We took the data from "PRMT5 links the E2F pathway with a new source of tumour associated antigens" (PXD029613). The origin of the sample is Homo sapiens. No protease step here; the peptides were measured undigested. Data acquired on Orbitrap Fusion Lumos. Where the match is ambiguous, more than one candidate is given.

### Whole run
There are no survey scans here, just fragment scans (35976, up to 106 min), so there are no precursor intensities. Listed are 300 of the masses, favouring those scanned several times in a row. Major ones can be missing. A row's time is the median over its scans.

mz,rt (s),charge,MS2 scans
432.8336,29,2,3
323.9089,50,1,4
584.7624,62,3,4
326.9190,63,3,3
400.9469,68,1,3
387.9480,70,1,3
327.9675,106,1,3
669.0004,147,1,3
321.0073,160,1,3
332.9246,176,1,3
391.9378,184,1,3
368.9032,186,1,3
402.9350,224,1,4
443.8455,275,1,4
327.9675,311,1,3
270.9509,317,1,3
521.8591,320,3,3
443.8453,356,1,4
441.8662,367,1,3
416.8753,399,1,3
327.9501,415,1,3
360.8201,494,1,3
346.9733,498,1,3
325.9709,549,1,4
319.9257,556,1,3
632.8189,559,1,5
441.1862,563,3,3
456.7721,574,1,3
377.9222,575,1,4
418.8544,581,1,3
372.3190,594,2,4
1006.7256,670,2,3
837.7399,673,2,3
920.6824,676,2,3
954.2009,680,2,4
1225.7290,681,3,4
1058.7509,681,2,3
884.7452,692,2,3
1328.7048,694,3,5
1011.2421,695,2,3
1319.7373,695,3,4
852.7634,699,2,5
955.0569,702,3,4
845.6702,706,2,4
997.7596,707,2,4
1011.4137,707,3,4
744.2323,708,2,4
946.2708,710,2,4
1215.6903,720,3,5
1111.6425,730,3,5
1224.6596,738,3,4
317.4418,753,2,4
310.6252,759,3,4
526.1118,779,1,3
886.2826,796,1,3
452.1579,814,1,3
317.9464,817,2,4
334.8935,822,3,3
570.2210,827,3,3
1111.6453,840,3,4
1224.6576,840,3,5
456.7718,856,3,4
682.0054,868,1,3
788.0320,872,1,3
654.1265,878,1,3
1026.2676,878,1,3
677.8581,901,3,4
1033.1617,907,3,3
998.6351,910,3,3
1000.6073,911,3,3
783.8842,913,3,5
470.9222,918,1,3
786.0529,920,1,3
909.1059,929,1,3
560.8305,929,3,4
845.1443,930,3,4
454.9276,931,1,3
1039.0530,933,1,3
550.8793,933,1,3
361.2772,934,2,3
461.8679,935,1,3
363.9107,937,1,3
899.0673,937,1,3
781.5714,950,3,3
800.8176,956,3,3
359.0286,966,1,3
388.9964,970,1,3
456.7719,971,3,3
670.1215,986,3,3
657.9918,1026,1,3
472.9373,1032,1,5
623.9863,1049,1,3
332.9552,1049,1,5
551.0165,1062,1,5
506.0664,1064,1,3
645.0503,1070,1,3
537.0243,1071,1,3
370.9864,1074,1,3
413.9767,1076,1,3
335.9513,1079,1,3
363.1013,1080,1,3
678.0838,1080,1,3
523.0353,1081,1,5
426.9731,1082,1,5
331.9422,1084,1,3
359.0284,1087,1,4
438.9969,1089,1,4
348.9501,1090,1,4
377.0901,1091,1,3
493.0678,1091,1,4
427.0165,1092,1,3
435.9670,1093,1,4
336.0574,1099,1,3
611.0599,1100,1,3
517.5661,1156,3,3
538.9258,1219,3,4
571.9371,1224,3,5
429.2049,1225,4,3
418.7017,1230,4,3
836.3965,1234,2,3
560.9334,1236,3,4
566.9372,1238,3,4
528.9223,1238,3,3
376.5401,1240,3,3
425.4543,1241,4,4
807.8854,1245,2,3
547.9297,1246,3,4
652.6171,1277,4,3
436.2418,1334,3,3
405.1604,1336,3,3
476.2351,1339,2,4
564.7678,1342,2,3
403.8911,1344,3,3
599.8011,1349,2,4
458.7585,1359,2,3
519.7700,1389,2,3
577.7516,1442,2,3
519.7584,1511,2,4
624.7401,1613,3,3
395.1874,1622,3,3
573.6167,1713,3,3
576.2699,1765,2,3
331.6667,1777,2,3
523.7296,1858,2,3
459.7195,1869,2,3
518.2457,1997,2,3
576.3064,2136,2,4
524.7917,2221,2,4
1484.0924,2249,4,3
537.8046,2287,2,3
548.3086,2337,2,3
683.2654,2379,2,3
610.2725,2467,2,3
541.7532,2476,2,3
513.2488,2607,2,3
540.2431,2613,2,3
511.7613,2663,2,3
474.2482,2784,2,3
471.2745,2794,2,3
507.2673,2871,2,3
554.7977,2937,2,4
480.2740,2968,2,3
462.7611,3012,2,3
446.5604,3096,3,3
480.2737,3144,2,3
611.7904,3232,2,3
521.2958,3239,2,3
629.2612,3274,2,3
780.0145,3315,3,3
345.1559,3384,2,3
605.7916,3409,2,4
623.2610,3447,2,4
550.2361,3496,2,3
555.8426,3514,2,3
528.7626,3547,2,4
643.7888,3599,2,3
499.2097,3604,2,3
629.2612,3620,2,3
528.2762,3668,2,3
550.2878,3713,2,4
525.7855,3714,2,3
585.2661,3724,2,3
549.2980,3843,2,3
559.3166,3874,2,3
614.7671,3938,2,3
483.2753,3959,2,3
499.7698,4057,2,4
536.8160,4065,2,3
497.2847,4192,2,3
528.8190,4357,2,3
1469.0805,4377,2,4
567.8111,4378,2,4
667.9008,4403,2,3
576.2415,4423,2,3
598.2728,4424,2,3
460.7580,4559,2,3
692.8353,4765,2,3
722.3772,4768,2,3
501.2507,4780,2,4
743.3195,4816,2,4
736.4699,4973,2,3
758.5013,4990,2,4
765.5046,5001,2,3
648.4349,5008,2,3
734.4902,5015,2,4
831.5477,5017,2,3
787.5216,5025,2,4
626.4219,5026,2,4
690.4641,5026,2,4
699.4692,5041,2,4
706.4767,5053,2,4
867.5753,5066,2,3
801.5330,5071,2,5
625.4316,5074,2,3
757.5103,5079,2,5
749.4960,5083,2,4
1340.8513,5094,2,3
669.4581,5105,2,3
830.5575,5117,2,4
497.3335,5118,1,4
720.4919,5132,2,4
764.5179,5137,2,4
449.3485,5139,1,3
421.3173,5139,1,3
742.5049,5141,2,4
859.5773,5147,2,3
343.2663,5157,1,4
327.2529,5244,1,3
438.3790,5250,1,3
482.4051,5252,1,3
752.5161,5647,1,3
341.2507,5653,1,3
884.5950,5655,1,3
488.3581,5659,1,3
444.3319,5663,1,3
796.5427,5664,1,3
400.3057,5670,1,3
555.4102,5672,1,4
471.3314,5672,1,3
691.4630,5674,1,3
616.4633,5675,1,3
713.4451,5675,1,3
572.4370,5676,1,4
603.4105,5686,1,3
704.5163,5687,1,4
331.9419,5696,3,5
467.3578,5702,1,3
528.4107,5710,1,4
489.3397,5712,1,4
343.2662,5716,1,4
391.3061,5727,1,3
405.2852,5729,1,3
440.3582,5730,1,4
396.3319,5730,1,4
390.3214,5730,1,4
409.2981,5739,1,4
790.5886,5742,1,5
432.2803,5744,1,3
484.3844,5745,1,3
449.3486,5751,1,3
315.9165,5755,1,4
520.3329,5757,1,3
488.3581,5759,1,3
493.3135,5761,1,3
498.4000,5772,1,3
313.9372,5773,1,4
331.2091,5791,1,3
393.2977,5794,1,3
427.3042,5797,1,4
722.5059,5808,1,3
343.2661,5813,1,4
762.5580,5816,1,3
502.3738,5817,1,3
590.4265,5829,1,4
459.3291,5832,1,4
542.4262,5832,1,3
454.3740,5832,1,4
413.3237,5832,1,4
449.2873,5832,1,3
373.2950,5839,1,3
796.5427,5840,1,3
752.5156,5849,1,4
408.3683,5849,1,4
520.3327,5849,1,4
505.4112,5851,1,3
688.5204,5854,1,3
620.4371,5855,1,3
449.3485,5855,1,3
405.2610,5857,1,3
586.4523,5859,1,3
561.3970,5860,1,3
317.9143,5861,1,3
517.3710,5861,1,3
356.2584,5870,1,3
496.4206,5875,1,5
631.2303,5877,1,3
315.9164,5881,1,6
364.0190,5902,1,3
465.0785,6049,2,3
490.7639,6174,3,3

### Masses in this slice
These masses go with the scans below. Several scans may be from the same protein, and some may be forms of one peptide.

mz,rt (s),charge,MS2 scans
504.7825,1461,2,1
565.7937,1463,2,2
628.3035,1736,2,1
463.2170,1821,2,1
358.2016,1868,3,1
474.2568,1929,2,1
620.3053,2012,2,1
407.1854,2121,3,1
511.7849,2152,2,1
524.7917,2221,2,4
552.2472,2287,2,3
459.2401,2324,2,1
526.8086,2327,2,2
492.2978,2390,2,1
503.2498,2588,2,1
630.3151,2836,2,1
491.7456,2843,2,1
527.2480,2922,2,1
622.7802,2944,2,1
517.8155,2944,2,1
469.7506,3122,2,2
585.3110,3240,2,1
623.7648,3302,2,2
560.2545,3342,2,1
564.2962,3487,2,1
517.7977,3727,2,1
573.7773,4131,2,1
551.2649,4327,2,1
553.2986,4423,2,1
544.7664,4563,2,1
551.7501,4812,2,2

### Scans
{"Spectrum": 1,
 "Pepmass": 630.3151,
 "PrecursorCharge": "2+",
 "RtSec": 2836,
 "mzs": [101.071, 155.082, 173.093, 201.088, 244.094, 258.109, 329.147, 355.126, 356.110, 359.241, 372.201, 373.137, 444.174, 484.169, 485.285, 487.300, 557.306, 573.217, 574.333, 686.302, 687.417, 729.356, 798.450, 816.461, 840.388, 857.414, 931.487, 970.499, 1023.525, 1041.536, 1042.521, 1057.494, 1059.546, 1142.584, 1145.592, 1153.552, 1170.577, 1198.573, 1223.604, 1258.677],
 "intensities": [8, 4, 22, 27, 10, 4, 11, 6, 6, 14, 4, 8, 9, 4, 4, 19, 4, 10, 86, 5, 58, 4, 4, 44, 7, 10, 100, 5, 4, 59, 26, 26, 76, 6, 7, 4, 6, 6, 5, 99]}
Proposed sequence: AEQDELSQRLA, 99%
From: Charged multivesicular body protein 1b (CHMP1B, Q7LBR1)
Fragment matches:
m/z 101.07: imm Q
m/z 173.09: a2
m/z 201.09: b2
m/z 244.09: internal QD
m/z 258.11: internal EQ
m/z 329.15: b3
m/z 355.13: internal EQD-H2O
m/z 359.24: y3
m/z 372.20: internal SQR
m/z 373.14: internal EQD
m/z 444.17: b4
m/z 485.29: internal LSQR
m/z 487.30: y4
m/z 557.31: y5-NH3
m/z 573.22: b5
m/z 574.33: y5
m/z 686.30: b6
m/z 687.42: y6
m/z 798.45: y7-H2O
m/z 816.46: y7
m/z 931.49: y8
m/z 1041.54: y9-H2O
m/z 1042.52: y9-NH3
m/z 1057.49: b9
m/z 1059.55: y9
m/z 1142.58: a10
m/z 1153.55: b10-NH3
m/z 1170.58: b10

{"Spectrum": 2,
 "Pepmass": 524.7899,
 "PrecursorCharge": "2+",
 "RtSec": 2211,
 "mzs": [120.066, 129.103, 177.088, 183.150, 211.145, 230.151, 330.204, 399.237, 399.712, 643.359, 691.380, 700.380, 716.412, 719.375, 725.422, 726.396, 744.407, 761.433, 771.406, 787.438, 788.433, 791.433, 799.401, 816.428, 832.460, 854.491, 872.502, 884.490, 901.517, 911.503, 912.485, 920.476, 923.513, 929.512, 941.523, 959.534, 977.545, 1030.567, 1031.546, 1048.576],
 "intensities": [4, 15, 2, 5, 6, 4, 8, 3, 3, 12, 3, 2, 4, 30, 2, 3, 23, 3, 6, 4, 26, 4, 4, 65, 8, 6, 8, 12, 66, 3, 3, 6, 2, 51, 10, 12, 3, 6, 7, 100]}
Proposed sequence: KEKEGFPIT, 85%
From: Cyclin-dependent kinase 11A (CDK11A, Q9UQ88) (or a close relative)
Fragment matches:
m/z 120.07: y1
m/z 230.15: a2
m/z 330.20: y3
m/z 399.71: b7-H2O++
m/z 691.38: a6
m/z 719.38: b6
m/z 788.43: a7
m/z 791.43: y7
m/z 799.40: b7-NH3
m/z 816.43: b7
m/z 901.52: a8
m/z 911.50: b8-H2O
m/z 912.49: b8-NH3
m/z 920.48: y8
m/z 929.51: b8
m/z 1048.58: prec
Another precursor seems to contribute: RELPFTKSA [z=2] - y2 177.09, b3 399.24, b5 643.36, b6 744.41, b7 872.50, b8 959.53

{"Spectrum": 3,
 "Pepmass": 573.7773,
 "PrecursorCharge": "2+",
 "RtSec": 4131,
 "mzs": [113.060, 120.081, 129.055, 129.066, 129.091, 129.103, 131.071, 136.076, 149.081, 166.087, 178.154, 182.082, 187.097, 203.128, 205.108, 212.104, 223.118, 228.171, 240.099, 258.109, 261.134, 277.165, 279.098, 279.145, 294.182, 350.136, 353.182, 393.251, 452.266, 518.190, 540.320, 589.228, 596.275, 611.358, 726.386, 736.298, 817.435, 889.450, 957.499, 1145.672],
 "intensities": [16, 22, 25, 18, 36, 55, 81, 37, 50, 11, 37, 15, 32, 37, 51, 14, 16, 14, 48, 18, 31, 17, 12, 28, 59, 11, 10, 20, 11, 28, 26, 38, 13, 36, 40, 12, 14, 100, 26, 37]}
Proposed sequence: EQYDAFVKF, 99%
From: Akirin-2 (AKIRIN2, Q53H80)
Fragment matches:
m/z 120.08: imm F
m/z 136.08: imm Y
m/z 166.09: y1
m/z 228.17: internal VK
m/z 240.10: b2-H2O
m/z 258.11: b2
m/z 279.10: internal YD
m/z 294.18: y2
m/z 350.14: internal YDA
m/z 393.25: y3
m/z 518.19: b4-H2O
m/z 540.32: y4
m/z 589.23: b5-H2O
m/z 611.36: y5
m/z 726.39: y6
m/z 736.30: b6-H2O
m/z 889.45: y7

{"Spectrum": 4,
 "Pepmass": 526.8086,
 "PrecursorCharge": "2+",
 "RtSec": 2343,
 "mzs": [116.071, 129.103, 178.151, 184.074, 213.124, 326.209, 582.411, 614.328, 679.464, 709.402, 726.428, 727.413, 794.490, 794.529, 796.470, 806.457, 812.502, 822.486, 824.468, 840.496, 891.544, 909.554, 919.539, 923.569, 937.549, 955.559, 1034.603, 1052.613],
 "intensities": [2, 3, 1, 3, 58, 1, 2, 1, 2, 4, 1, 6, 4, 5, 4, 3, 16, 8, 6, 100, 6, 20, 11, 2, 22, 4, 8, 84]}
Proposed sequence: EEARKLLPP, 98%
From: Heterogeneous nuclear ribonucleoprotein U-like protein 2 (HNRNPUL2, Q1KMD3)
Fragment matches:
m/z 116.07: y1
m/z 213.12: y2
m/z 326.21: y3
m/z 614.33: b5
m/z 709.40: b6-H2O
m/z 727.41: b6
m/z 794.53: y7
m/z 812.50: a7
m/z 822.49: b7-H2O
m/z 840.50: b7
m/z 909.55: a8
m/z 919.54: b8-H2O
m/z 923.57: y8
m/z 937.55: b8
m/z 1052.61: prec

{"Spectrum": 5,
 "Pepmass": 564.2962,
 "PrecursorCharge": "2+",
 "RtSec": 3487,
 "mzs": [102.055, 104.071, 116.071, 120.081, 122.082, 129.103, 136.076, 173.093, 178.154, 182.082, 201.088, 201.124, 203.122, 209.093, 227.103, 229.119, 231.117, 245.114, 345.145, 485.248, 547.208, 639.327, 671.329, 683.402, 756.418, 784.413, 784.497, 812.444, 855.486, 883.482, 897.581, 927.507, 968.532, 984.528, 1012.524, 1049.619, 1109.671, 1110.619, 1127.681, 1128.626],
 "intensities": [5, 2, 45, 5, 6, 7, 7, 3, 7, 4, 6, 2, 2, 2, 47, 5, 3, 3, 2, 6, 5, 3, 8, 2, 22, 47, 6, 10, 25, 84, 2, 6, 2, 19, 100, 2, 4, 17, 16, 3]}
Proposed sequence: AEQRWLVEP, 99%
From: Endonuclease domain-containing 1 protein (ENDOD1, O94919)
Fragment matches:
m/z 102.06: imm E
m/z 116.07: y1
m/z 173.09: a2
m/z 201.09: b2
m/z 201.12: internal VE-CO
m/z 227.10: y2-H2O
m/z 229.12: internal VE
m/z 245.11: y2
m/z 485.25: b4
m/z 671.33: b5
m/z 756.42: a6
m/z 784.41: b6
m/z 855.49: a7
m/z 883.48: b7
m/z 927.51: y7
m/z 984.53: a8
m/z 1012.52: b8

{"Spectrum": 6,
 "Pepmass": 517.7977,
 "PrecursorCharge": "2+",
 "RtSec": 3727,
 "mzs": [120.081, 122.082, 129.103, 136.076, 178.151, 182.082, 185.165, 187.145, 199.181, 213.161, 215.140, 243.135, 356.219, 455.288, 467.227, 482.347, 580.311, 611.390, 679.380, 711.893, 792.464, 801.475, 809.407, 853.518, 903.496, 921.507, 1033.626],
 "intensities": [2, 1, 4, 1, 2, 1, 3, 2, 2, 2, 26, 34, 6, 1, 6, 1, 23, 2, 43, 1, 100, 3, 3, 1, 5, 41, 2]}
Proposed sequence: IEIVIREY, 99%
From: MLX-interacting protein (MLXIP, Q9HAP2)
Fragment matches:
m/z 136.08: imm Y
m/z 182.08: y1
m/z 185.17: internal IV-CO
m/z 213.16: internal IV
m/z 215.14: a2
m/z 243.14: b2
m/z 356.22: b3
m/z 455.29: b4
m/z 467.23: y3
m/z 482.35: internal IVIR
m/z 580.31: y4
m/z 679.38: y5
m/z 792.46: y6
m/z 853.52: b7
m/z 903.50: y7-H2O
m/z 921.51: y7

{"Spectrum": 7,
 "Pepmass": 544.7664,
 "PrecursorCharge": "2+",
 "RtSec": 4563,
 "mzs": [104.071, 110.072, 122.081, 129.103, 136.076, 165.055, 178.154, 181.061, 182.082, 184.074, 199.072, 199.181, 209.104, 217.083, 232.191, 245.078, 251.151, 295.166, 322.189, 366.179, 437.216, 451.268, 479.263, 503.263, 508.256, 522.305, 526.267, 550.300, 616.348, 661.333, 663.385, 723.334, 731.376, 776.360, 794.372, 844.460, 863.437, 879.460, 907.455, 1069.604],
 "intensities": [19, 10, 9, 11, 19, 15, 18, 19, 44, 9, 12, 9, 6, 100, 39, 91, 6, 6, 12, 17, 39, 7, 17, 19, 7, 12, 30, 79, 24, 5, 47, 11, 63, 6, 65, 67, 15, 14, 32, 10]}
Proposed sequence: DEIDLHALY, 99%
From: Exopolyphosphatase PRUNE1 (PRUNE1, Q86TP1)
Fragment matches:
m/z 110.07: imm H
m/z 136.08: imm Y
m/z 182.08: y1
m/z 209.10: internal HA
m/z 217.08: a2
m/z 245.08: b2
m/z 251.15: internal LH
m/z 295.17: y2
m/z 322.19: internal LHA
m/z 366.18: internal DLH
m/z 437.22: internal DLHA
m/z 479.26: internal IDLH
m/z 503.26: y4
m/z 616.35: y5
m/z 723.33: b6
m/z 731.38: y6
m/z 776.36: b7-H2O
m/z 794.37: b7
m/z 844.46: y7
m/z 879.46: a8
m/z 907.46: b8

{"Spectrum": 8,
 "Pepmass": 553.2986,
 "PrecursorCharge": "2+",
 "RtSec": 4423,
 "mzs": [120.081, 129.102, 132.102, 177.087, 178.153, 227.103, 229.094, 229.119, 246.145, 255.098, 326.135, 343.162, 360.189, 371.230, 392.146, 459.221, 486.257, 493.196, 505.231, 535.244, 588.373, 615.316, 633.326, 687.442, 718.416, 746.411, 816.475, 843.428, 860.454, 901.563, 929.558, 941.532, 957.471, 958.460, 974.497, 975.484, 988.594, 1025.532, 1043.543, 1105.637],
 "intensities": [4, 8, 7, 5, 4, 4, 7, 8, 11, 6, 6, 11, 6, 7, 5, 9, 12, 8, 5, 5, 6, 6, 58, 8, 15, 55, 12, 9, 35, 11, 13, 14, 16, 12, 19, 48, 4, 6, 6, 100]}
Proposed sequence: KLEDFINNI, 99%
From: Non-structural maintenance of chromosomes element 1 homolog (NSMCE1, Q8WV22)
Fragment matches:
m/z 120.08: imm F
m/z 132.10: y1
m/z 229.09: internal NN
m/z 229.12: y2-NH3
m/z 246.15: y2
m/z 343.16: y3-NH3
m/z 360.19: y3
m/z 371.23: b3
m/z 392.15: internal EDF
m/z 486.26: b4
m/z 505.23: internal LEDF
m/z 615.32: b5-H2O
m/z 633.33: b5
m/z 718.42: a6
m/z 746.41: b6
m/z 843.43: b7-NH3
m/z 860.45: b7
m/z 957.47: b8-NH3
m/z 974.50: b8

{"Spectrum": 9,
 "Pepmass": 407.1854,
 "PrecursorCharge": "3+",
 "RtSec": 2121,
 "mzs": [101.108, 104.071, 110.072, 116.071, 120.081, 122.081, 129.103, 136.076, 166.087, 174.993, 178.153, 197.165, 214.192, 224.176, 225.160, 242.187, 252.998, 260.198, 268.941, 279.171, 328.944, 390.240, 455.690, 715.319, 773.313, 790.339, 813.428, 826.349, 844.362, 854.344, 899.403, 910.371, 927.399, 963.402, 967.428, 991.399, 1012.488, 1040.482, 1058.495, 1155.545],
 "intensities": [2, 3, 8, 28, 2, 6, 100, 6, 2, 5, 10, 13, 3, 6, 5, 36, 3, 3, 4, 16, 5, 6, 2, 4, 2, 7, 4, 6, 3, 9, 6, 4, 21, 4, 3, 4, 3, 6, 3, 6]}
Proposed sequence: M[Oxidation]EEEYRHIP, 90%
From: Galactoside alpha-(1,2)-fucosyltransferase 2 (FUT2, Q10981)
Fragment matches:
m/z 110.07: imm H
m/z 116.07: y1
m/z 136.08: imm Y
m/z 790.34: b6-CH4SO
m/z 854.34: b6
m/z 927.40: b7-CH4SO
m/z 963.40: a7
m/z 991.40: b7
m/z 1040.48: b8-CH4SO

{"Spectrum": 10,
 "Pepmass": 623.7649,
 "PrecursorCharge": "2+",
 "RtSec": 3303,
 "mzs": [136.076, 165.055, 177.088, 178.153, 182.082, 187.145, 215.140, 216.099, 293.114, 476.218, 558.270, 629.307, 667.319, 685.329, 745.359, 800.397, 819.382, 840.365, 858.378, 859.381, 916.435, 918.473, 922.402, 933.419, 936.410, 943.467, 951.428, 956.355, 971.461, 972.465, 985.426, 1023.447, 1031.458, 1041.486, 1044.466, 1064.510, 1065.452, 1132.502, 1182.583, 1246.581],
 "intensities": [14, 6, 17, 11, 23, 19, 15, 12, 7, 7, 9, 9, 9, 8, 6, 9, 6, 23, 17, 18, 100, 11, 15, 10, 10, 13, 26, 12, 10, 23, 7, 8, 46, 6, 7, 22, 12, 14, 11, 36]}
Proposed sequence: DSDEGRYIEY, 85%
From: Proton myo-inositol cotransporter (SLC2A13, Q96QE2)
Fragment matches:
m/z 136.08: imm Y
m/z 182.08: y1
m/z 293.11: y2-H2O
m/z 800.40: y6
m/z 936.41: b8
m/z 1044.47: y8
m/z 1065.45: b9

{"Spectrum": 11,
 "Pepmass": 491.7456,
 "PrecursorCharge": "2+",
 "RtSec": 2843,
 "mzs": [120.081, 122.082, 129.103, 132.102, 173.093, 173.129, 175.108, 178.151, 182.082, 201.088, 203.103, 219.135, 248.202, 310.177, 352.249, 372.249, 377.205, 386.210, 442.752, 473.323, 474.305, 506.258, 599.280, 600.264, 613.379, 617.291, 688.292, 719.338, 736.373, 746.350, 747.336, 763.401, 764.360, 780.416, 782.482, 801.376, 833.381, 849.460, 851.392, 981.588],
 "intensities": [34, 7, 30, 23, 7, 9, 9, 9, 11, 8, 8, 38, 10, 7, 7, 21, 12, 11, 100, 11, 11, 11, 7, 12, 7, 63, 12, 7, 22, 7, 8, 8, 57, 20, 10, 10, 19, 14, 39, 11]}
Proposed sequence: KTSDGQFSL, 90%
From: Zinc finger protein 740 (ZNF740, Q8NDX6)
Fragment matches:
m/z 120.08: imm F
m/z 132.10: y1
m/z 219.14: y2
m/z 599.28: b6-H2O
m/z 600.26: b6-NH3
m/z 617.29: b6
m/z 746.35: b7-H2O
m/z 747.34: b7-NH3
m/z 764.36: b7
m/z 833.38: b8-H2O
m/z 851.39: b8

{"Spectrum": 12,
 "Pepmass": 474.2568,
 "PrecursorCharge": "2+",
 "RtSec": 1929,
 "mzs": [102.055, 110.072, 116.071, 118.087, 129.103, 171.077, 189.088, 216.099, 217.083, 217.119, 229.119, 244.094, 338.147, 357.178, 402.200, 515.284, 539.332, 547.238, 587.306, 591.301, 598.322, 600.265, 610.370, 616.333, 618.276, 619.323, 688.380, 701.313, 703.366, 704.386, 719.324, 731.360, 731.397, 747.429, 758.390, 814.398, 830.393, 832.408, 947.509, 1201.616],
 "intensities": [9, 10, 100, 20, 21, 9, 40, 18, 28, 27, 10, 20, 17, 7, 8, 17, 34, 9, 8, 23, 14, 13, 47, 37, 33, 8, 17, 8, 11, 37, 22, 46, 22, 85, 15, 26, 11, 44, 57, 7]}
Proposed sequence: AEHAGPRLP, 95%
From: Maestro heat-like repeat-containing protein family member 1 (MROH1, Q8NDA8)
Fragment matches:
m/z 102.06: imm E
m/z 110.07: imm H
m/z 116.07: y1
m/z 338.15: b3
m/z 539.33: y5
m/z 610.37: y6
m/z 747.43: y7
m/z 947.51: prec

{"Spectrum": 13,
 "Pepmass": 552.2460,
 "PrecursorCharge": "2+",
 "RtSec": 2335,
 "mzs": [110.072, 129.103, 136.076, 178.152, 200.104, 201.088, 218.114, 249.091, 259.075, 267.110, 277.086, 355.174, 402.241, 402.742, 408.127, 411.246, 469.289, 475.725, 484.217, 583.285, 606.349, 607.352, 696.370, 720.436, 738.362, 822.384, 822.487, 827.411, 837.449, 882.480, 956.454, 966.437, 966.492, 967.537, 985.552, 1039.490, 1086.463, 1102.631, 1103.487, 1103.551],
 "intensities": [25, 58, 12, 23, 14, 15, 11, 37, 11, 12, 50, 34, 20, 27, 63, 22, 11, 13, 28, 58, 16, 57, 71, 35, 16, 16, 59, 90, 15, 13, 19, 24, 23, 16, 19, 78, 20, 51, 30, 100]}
Proposed sequence: M[Oxidation]EMLVEHQA, 99%
From: 26S proteasome non-ATPase regulatory subunit 13 (PSMD13, Q9UNM6)
Fragment matches:
m/z 110.07: imm H
m/z 200.10: y2-H2O
m/z 201.09: y2-NH3
m/z 218.11: y2
m/z 249.09: a2
m/z 259.08: b2-H2O
m/z 277.09: b2
m/z 355.17: y3
m/z 408.13: b3
m/z 484.22: y4
m/z 583.29: y5
m/z 696.37: y6
m/z 822.38: b7-CH4SO
m/z 827.41: y7
m/z 956.45: y8
m/z 1103.49: prec

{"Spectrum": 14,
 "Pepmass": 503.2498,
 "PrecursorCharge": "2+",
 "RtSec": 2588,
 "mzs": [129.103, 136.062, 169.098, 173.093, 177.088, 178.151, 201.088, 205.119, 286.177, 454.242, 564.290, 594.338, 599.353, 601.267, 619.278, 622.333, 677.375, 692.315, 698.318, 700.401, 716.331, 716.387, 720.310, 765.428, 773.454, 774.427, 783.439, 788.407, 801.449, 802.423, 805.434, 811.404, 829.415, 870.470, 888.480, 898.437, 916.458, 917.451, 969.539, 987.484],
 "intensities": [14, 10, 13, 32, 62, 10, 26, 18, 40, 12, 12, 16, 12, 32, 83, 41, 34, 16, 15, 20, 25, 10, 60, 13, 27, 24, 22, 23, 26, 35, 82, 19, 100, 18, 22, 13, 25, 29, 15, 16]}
Proposed sequence: KEMETPLSA, 99%
From: BAG family molecular chaperone regulator 1 (BAG1, Q99933)
Fragment matches:
m/z 177.09: y2
m/z 601.27: b5-H2O
m/z 619.28: b5
m/z 698.32: b6-H2O
m/z 716.33: b6
m/z 811.40: b7-H2O
m/z 829.42: b7
m/z 898.44: b8-H2O
Another precursor seems to contribute: AEQLRGFNA [z=2] - b2 201.09, y5 564.29, y6 677.38, b7 802.42, y7 805.43

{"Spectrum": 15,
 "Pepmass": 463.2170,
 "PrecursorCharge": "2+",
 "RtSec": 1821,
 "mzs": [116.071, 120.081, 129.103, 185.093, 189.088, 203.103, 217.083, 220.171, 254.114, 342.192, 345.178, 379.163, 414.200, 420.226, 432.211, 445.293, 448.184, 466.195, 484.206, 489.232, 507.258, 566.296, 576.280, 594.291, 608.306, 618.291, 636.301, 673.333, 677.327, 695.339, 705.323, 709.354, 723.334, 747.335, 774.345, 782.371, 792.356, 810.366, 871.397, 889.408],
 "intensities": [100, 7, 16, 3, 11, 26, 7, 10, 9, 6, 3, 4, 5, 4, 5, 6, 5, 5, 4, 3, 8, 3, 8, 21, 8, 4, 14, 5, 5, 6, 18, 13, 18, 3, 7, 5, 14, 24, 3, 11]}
Proposed sequence: SEKSGFSSP, 99%
From: Nuclear factor 1 A-type (NFIA, Q12857)
Fragment matches:
m/z 116.07: y1
m/z 120.08: imm F
m/z 185.09: y2-H2O
m/z 189.09: a2
m/z 203.10: y2
m/z 217.08: b2
m/z 345.18: b3
m/z 379.16: internal SGFS
m/z 414.20: b4-H2O
m/z 420.23: internal KSGF
m/z 432.21: b4
m/z 489.23: b5
m/z 608.31: a6
m/z 618.29: b6-H2O
m/z 636.30: b6
m/z 695.34: a7
m/z 705.32: b7-H2O
m/z 709.35: y7
m/z 723.33: b7
m/z 782.37: a8
m/z 792.36: b8-H2O
m/z 810.37: b8

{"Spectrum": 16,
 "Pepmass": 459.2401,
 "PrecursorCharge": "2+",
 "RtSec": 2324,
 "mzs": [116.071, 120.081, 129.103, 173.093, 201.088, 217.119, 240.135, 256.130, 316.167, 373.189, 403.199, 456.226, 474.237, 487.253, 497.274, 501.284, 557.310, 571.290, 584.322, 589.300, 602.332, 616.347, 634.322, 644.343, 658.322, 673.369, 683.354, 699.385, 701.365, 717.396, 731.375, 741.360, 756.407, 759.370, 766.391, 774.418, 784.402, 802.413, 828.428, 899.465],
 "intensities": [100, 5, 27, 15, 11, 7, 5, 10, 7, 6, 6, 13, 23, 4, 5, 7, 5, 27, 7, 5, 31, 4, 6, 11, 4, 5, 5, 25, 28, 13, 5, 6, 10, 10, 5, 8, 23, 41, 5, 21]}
Proposed sequence: AEKPAFGTP, 99%
From: Rho GTPase-activating protein 17 (ARHGAP17, Q68EM7)
Fragment matches:
m/z 116.07: y1
m/z 120.08: imm F
m/z 173.09: a2
m/z 201.09: b2
m/z 217.12: y2
m/z 240.14: b5-H2O++
m/z 256.13: y3-H2O
m/z 316.17: internal PAF
m/z 373.19: internal PAFG
m/z 403.20: y4-H2O
m/z 474.24: y5-H2O
m/z 497.27: b5
m/z 571.29: y6-H2O
m/z 589.30: y6
m/z 616.35: a6
m/z 644.34: b6
m/z 673.37: a7
m/z 683.35: b7-H2O
m/z 699.39: y7-H2O
m/z 701.37: b7
m/z 717.40: y7
m/z 774.42: a8
m/z 784.40: b8-H2O
m/z 802.41: b8
m/z 828.43: y8-H2O

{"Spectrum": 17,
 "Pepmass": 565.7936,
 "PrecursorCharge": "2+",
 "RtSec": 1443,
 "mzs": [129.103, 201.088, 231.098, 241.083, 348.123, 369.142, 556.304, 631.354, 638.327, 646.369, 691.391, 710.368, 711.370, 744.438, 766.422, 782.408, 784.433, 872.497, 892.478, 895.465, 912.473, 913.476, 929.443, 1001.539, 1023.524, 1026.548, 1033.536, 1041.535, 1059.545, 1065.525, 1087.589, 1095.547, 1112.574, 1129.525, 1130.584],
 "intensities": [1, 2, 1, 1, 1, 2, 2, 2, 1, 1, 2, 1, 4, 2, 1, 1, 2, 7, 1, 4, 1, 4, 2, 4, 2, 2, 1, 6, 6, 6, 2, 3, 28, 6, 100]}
Proposed sequence: EEQLRKEQA, 99%
From: E3 ubiquitin-protein ligase DZIP3 (DZIP3, Q86Y13)
Fragment matches:
m/z 201.09: y2-NH3
m/z 231.10: a2
m/z 241.08: b2-H2O
m/z 369.14: b3-H2O
m/z 631.35: y5
m/z 638.33: b5-H2O
m/z 744.44: y6
m/z 766.42: b6-H2O
m/z 784.43: b6
m/z 872.50: y7
m/z 895.47: b7-H2O
m/z 913.48: b7
m/z 1001.54: y8
m/z 1023.52: b8-H2O
m/z 1041.54: b8
m/z 1130.58: prec

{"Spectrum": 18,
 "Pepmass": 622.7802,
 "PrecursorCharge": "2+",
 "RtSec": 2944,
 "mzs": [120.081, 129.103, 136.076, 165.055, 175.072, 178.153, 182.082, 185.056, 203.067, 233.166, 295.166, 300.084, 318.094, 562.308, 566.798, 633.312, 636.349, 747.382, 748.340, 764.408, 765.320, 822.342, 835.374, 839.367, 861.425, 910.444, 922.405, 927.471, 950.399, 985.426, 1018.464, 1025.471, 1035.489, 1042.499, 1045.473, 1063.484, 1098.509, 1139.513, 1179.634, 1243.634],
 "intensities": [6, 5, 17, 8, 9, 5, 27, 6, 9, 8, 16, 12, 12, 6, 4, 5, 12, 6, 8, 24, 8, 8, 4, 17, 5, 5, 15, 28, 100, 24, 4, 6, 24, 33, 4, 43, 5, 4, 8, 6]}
Proposed sequence: DSDYQRGQLY, 99%
From: Endonuclease domain-containing 1 protein (ENDOD1, O94919)
Fragment matches:
m/z 136.08: imm Y
m/z 175.07: a2
m/z 182.08: y1
m/z 185.06: b2-H2O
m/z 203.07: b2
m/z 295.17: y2
m/z 300.08: b3-H2O
m/z 318.09: b3
m/z 636.35: y5
m/z 747.38: y6-NH3
m/z 764.41: y6
m/z 765.32: b6
m/z 822.34: b7
m/z 910.44: y7-NH3
m/z 922.41: a8
m/z 927.47: y7
m/z 950.40: b8
m/z 1025.47: y8-NH3
m/z 1035.49: a9
m/z 1042.50: y8
m/z 1045.47: b9-H2O
m/z 1063.48: b9

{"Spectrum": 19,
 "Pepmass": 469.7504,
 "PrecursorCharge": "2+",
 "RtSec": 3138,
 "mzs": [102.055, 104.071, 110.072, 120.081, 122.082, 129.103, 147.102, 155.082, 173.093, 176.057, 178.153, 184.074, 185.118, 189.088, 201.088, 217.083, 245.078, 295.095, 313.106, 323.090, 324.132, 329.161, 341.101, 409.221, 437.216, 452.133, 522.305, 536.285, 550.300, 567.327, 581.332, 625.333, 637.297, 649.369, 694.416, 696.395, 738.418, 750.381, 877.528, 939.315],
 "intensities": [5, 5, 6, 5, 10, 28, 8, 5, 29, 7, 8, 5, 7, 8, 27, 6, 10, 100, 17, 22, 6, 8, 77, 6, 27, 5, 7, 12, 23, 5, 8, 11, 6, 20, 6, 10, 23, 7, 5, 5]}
Proposed sequence: AEIDAHLVA, 99%
From: Proteasome subunit alpha type-6 (PSMA6, P60900)
Fragment matches:
m/z 102.06: imm E
m/z 110.07: imm H
m/z 173.09: a2
m/z 201.09: b2
m/z 625.33: y6
m/z 637.30: b6
m/z 738.42: y7
m/z 750.38: b7

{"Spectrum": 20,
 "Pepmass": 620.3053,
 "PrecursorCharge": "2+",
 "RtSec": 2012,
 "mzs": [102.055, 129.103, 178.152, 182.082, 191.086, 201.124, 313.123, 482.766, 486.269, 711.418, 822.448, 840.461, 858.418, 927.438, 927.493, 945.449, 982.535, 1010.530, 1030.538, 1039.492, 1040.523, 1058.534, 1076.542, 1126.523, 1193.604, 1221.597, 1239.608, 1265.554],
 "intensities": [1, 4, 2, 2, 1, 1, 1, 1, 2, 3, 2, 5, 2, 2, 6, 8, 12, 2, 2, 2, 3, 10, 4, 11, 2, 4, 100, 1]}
Proposed sequence: ISERPKESMY, 99%
From: Krueppel-like factor 10 (KLF10, Q13118)
Fragment matches:
m/z 102.06: imm E
m/z 182.08: y1
m/z 201.12: b2
m/z 313.12: y2
m/z 486.27: b4
m/z 711.42: b6
m/z 822.45: b7-H2O
m/z 840.46: b7
m/z 927.49: b8
m/z 1030.54: a9
m/z 1039.49: y8
m/z 1040.52: b9-H2O
m/z 1058.53: b9
m/z 1126.52: y9
m/z 1239.61: prec

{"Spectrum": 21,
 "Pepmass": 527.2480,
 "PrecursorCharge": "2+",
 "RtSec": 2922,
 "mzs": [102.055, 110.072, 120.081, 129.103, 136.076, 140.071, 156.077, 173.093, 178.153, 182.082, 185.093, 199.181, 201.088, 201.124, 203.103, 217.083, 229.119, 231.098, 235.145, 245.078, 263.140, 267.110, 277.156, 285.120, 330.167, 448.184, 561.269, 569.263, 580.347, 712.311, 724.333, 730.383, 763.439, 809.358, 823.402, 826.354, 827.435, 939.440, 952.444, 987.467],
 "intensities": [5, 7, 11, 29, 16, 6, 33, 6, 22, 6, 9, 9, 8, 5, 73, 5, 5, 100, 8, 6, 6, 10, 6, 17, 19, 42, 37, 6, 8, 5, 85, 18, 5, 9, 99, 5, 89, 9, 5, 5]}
Proposed sequence: TEVYIYEH, 99%
From: 85/88 kDa calcium-independent phospholipase A2 (PLA2G6, O60733)
Fragment matches:
m/z 102.06: imm E
m/z 110.07: imm H
m/z 136.08: imm Y
m/z 156.08: y1
m/z 201.12: internal EV-CO
m/z 203.10: a2
m/z 229.12: internal EV
m/z 231.10: b2
m/z 235.15: internal VY-CO
m/z 263.14: internal VY
m/z 267.11: y2-H2O
m/z 277.16: internal YI
m/z 285.12: y2
m/z 330.17: b3
m/z 448.18: y3
m/z 561.27: y4
m/z 569.26: internal YIYE
m/z 724.33: y5
m/z 823.40: y6
m/z 952.44: y7

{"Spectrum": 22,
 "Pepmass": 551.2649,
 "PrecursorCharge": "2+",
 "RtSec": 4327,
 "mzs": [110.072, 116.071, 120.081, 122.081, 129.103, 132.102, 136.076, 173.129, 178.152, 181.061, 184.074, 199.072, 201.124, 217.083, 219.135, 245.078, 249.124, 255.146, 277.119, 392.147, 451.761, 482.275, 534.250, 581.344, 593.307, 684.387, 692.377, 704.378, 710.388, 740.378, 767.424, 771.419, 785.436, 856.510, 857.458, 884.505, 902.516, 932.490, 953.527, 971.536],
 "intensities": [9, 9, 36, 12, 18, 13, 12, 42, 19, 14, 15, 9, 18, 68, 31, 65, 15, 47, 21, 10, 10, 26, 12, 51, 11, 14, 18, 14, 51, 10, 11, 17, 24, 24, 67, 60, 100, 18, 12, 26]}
Proposed sequence: DEFEVNIHV, 99%
From: Vigilin (HDLBP, Q00341)
Fragment matches:
m/z 110.07: imm H
m/z 120.08: imm F
m/z 217.08: a2
m/z 245.08: b2
m/z 249.12: internal EF-CO
m/z 255.15: y2
m/z 277.12: internal EF
m/z 392.15: b3
m/z 482.28: y4
m/z 581.34: y5
m/z 692.38: y6-H2O
m/z 710.39: y6
m/z 857.46: y7

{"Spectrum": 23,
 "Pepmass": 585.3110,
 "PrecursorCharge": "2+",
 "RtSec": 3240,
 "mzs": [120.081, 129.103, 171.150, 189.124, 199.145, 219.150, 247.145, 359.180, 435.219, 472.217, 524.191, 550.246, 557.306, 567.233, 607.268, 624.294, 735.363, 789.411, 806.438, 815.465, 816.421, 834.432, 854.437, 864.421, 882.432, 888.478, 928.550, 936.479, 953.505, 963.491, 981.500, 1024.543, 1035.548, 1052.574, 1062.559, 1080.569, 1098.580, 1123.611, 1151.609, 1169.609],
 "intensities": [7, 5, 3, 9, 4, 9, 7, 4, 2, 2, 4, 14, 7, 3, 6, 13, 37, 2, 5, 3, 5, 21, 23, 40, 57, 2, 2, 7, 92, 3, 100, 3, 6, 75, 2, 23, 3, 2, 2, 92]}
Proposed sequence: RMFDGKFVVA, 99%
From: Serine/threonine-protein kinase Kist (UHMK1, Q8TAS1)
Fragment matches:
m/z 120.08: imm F
m/z 171.15: internal VV-CO
m/z 189.12: y2
m/z 199.15: internal VV
m/z 219.15: internal FV-CO
m/z 247.15: internal FV
m/z 359.18: b6-H2O++
m/z 435.22: b3
m/z 550.25: b4
m/z 607.27: b5
m/z 735.36: b6
m/z 854.44: a7
m/z 864.42: b7-H2O
m/z 882.43: b7
m/z 953.51: a8
m/z 963.49: b8-H2O
m/z 981.50: b8
m/z 1052.57: a9
m/z 1062.56: b9-H2O
m/z 1080.57: b9

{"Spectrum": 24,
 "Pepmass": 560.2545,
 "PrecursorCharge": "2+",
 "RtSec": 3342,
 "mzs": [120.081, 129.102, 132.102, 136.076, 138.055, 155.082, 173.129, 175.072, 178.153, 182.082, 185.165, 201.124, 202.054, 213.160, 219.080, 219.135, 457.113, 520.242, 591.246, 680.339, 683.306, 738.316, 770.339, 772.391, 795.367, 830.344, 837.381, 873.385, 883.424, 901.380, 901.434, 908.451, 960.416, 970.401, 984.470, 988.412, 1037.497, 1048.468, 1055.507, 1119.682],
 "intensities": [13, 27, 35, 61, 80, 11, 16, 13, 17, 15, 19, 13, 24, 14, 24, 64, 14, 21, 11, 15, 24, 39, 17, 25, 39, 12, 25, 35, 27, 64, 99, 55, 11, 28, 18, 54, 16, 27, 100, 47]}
Proposed sequence: AM[Oxidation]EDKFYSL, 99%
From: E3 ubiquitin-protein ligase DZIP3 (DZIP3, Q86Y13)
Fragment matches:
m/z 120.08: imm F
m/z 132.10: y1
m/z 136.08: imm Y
m/z 155.08: b2-CH4SO
m/z 201.12: y2-H2O
m/z 219.08: b2
m/z 219.14: y2
m/z 520.24: internal EDKF
m/z 591.25: b5
m/z 738.32: b6
m/z 772.39: y6
m/z 837.38: b7-CH4SO
m/z 873.39: a7
m/z 883.42: y7-H2O
m/z 901.38: b7
m/z 901.43: y7
m/z 960.42: a8
m/z 970.40: b8-H2O
m/z 984.47: y8-CH4SO
m/z 988.41: b8
m/z 1048.47: y8

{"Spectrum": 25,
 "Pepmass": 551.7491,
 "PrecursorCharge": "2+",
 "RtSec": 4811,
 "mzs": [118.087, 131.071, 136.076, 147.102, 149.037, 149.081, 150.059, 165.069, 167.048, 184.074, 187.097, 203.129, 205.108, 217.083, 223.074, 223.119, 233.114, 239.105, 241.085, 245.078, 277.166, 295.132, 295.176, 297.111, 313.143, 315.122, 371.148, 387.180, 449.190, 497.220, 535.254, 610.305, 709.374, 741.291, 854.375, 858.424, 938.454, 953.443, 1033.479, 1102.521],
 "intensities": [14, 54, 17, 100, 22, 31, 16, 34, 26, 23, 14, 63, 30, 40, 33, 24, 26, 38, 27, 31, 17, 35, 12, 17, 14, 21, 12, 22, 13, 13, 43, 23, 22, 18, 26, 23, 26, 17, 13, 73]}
Proposed sequence: DEMDLHLVM, 99%
From: E3 ubiquitin-protein ligase ZNRF2 (ZNRF2, Q8NHG8)
Fragment matches:
m/z 150.06: y1
m/z 217.08: a2
m/z 245.08: b2
m/z 371.15: b6++
m/z 709.37: y6-H2O
m/z 741.29: b6
m/z 854.38: b7
m/z 858.42: y7
m/z 953.44: b8

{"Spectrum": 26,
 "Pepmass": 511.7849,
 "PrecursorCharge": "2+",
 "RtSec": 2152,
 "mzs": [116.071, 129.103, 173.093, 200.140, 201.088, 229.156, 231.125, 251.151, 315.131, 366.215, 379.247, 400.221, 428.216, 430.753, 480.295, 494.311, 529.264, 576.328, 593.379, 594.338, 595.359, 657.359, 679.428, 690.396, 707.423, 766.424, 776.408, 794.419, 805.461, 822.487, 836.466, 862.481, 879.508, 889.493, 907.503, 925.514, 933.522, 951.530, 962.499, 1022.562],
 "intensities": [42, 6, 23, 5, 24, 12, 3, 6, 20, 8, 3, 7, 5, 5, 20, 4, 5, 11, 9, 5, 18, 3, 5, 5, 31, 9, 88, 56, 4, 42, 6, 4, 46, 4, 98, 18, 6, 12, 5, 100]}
Proposed sequence: AENITKHLP, 99%
From: Arginine--tRNA ligase, cytoplasmic (RARS1, P54136)
Fragment matches:
m/z 116.07: y1
m/z 173.09: a2
m/z 201.09: b2
m/z 229.16: y2
m/z 251.15: internal HL
m/z 315.13: b3
m/z 366.22: y3
m/z 379.25: internal KHL
m/z 400.22: a4
m/z 428.22: b4
m/z 480.30: internal ITKH
m/z 494.31: y4
m/z 529.26: b5
m/z 595.36: y5
m/z 657.36: b6
m/z 766.42: a7
m/z 776.41: b7-H2O
m/z 794.42: b7
m/z 805.46: y7-NH3
m/z 822.49: y7
m/z 879.51: a8
m/z 889.49: b8-H2O
m/z 907.50: b8
m/z 933.52: y8-H2O
m/z 951.53: y8
m/z 1022.56: prec

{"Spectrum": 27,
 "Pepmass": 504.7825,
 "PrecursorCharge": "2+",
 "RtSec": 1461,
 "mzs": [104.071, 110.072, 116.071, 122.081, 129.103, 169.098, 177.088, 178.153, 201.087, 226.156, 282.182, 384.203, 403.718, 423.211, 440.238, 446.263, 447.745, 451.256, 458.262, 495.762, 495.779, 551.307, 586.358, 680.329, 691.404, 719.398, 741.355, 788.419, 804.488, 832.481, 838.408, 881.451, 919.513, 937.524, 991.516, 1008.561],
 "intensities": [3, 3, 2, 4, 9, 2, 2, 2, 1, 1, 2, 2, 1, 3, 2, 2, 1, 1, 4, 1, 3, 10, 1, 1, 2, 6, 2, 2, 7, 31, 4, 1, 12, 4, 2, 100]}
Proposed sequence: REHKPALSA, 99%
From: Basic leucine zipper transcriptional factor ATF-like 2 (BATF2, Q8N1L9)
Fragment matches:
m/z 110.07: imm H
m/z 177.09: y2
m/z 282.18: internal PAL
m/z 423.21: b3
m/z 451.26: b8-H2O++
m/z 458.26: y5
m/z 495.78: prec-H2O++
m/z 551.31: b4
m/z 586.36: y6
m/z 691.40: a6
m/z 719.40: b6
m/z 804.49: a7
m/z 832.48: b7
m/z 919.51: b8
m/z 1008.56: prec

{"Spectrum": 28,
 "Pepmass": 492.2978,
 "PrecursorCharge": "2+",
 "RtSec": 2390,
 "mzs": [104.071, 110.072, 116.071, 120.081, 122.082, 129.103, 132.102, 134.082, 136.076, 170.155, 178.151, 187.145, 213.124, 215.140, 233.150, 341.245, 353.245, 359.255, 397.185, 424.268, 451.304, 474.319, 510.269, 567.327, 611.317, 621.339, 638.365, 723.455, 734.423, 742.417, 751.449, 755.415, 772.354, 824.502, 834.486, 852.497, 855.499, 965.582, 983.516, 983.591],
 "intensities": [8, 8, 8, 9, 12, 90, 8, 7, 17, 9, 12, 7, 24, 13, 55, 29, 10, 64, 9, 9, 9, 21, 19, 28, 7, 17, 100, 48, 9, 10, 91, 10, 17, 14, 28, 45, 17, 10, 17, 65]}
Proposed sequence: KLTSHAITL, 99%
From: MLX-interacting protein (MLXIP, Q9HAP2)
Fragment matches:
m/z 110.07: imm H
m/z 132.10: y1
m/z 215.14: y2-H2O
m/z 233.15: y2
m/z 397.19: internal TSHA
m/z 567.33: b5
m/z 621.34: b6-NH3
m/z 638.37: b6
m/z 723.46: a7
m/z 734.42: b7-NH3
m/z 742.42: y7
m/z 751.45: b7
m/z 824.50: a8
m/z 834.49: b8-H2O
m/z 852.50: b8
m/z 855.50: y8
m/z 983.59: prec

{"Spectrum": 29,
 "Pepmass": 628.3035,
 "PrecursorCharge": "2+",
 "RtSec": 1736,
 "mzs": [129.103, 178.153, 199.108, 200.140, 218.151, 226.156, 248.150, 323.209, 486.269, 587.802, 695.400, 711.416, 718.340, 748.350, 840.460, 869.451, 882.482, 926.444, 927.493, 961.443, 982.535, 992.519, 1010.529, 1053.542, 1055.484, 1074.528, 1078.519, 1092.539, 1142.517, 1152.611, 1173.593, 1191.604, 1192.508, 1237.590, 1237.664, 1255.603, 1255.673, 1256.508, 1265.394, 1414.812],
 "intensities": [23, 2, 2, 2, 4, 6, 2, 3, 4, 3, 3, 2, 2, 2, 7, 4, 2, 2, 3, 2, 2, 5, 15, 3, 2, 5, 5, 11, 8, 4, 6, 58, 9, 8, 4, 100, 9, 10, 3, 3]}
Compared with scan 20, the neutral mass is about 16.00 Da heavier. Recurring here: that scan's b4, b6, b7 and b8. Moved by the same mass: that scan's b9 to 1074.53, y8 to 1055.48, y9 to 1142.52.
Proposed sequence: ISERPKESM[Oxidation]Y, 90%
From: Krueppel-like factor 10 (KLF10, Q13118)
Fragment matches:
m/z 486.27: b4
m/z 711.42: b6
m/z 840.46: b7
m/z 926.44: y7
m/z 927.49: b8
m/z 1010.53: b9-CH4SO
m/z 1055.48: y8
m/z 1074.53: b9
m/z 1078.52: y9-CH4SO
m/z 1142.52: y9
m/z 1255.60: prec

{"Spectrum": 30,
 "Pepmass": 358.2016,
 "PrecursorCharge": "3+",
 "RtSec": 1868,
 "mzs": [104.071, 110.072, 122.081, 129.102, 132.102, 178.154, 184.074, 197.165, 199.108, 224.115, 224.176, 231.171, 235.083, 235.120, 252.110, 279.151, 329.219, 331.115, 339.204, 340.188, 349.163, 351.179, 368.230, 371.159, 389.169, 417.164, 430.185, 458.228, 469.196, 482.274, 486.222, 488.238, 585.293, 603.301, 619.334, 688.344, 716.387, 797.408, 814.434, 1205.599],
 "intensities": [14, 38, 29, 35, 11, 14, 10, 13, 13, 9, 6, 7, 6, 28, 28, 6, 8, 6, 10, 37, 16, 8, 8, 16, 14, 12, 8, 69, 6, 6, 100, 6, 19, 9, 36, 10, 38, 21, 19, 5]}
Proposed sequence: KLDPHNHVL, 99%
From: Stress-induced-phosphoprotein 1 (STIP1, P31948)
Fragment matches:
m/z 110.07: imm H
m/z 132.10: y1
m/z 224.18: b2-H2O
m/z 231.17: y2
m/z 329.22: a3
m/z 339.20: b3-H2O
m/z 340.19: b3-NH3
m/z 349.16: internal PHN
m/z 351.18: internal NHV
m/z 368.23: y3
m/z 389.17: internal HNH
m/z 482.27: y4
m/z 486.22: internal PHNH
m/z 488.24: internal HNHV
m/z 585.29: internal PHNHV
m/z 619.33: y5
m/z 688.34: b6-NH3
m/z 716.39: y6

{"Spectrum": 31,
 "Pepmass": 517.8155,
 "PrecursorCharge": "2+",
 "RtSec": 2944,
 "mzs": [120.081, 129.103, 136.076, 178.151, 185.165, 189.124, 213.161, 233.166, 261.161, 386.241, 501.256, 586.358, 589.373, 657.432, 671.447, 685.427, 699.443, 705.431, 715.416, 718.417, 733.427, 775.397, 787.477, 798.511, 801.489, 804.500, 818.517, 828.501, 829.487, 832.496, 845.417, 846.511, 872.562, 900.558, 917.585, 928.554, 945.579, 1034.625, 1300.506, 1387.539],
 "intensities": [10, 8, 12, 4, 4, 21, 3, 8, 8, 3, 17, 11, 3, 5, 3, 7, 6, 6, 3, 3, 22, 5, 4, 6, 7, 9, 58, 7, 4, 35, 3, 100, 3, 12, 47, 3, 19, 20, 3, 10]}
Proposed sequence: KEKSIFLVA, 99%
From: Signal peptidase complex subunit 2 (SPCS2, Q15005)
Fragment matches:
m/z 120.08: imm F
m/z 189.12: y2
m/z 386.24: b3
m/z 586.36: b5
m/z 705.43: a6
m/z 715.42: b6-H2O
m/z 733.43: b6
m/z 818.52: a7
m/z 828.50: b7-H2O
m/z 829.49: b7-NH3
m/z 846.51: b7
m/z 917.59: a8
m/z 928.55: b8-NH3
m/z 945.58: b8
m/z 1034.63: prec

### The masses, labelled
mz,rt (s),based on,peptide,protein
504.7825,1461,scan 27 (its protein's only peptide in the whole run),REHKPALSA,BATF2 (rests on one peptide)
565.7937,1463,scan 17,EEQLRKEQA,DZIP3
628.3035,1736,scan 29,ISERPKESM[Oxidation]Y,KLF10
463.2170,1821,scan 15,SEKSGFSSP,NFIA
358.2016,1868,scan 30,KLDPHNHVL,STIP1
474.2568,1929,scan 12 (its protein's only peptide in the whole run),AEHAGPRLP,MROH1 (rests on one peptide)
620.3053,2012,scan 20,ISERPKESMY,KLF10
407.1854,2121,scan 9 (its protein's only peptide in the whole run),M[Oxidation]EEEYRHIP,FUT2 (rests on one peptide)
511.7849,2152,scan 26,AENITKHLP,RARS1
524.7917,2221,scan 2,KEKEGFPIT,CDK11A (or a close relative)
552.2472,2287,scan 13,M[Oxidation]EMLVEHQA,PSMD13
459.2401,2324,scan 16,AEKPAFGTP,ARHGAP17
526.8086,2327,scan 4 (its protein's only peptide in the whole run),EEARKLLPP,HNRNPUL2 (rests on one peptide)
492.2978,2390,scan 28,KLTSHAITL,MLXIP
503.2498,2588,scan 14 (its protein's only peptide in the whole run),KEMETPLSA,BAG1 (rests on one peptide)
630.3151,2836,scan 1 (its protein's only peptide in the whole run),AEQDELSQRLA,CHMP1B (rests on one peptide)
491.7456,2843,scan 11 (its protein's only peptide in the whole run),KTSDGQFSL,ZNF740 (rests on one peptide)
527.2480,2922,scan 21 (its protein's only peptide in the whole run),TEVYIYEH,PLA2G6 (rests on one peptide)
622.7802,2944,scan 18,DSDYQRGQLY,ENDOD1
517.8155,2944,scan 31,KEKSIFLVA,SPCS2
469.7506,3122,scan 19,AEIDAHLVA,PSMA6
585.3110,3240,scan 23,RMFDGKFVVA,UHMK1
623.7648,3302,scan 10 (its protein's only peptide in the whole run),DSDEGRYIEY,SLC2A13 (rests on one peptide)
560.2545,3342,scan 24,AM[Oxidation]EDKFYSL,DZIP3
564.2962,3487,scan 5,AEQRWLVEP,ENDOD1
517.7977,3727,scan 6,IEIVIREY,MLXIP
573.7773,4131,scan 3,EQYDAFVKF,AKIRIN2
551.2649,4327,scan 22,DEFEVNIHV,HDLBP
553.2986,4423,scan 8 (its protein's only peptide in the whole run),KLEDFINNI,NSMCE1 (rests on one peptide)
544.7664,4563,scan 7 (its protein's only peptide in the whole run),DEIDLHALY,PRUNE1 (rests on one peptide)
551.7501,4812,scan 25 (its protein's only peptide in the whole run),DEMDLHLVM,ZNRF2 (rests on one peptide)

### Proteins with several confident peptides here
- Scans 5 and 18: 2 peptides of Endonuclease domain-containing 1 protein (ENDOD1, O94919). These scans cover residues 91-99 and 136-145 of its 500 residues.
- Scans 6 and 28: 2 peptides of MLX-interacting protein (MLXIP, Q9HAP2). These scans cover residues 215-222 and 751-759 of its 919 residues.
- Scans 17 and 24: 2 peptides of E3 ubiquitin-protein ligase DZIP3 (DZIP3, Q86Y13). These scans cover residues 685-693 and 714-722 of its 1208 residues.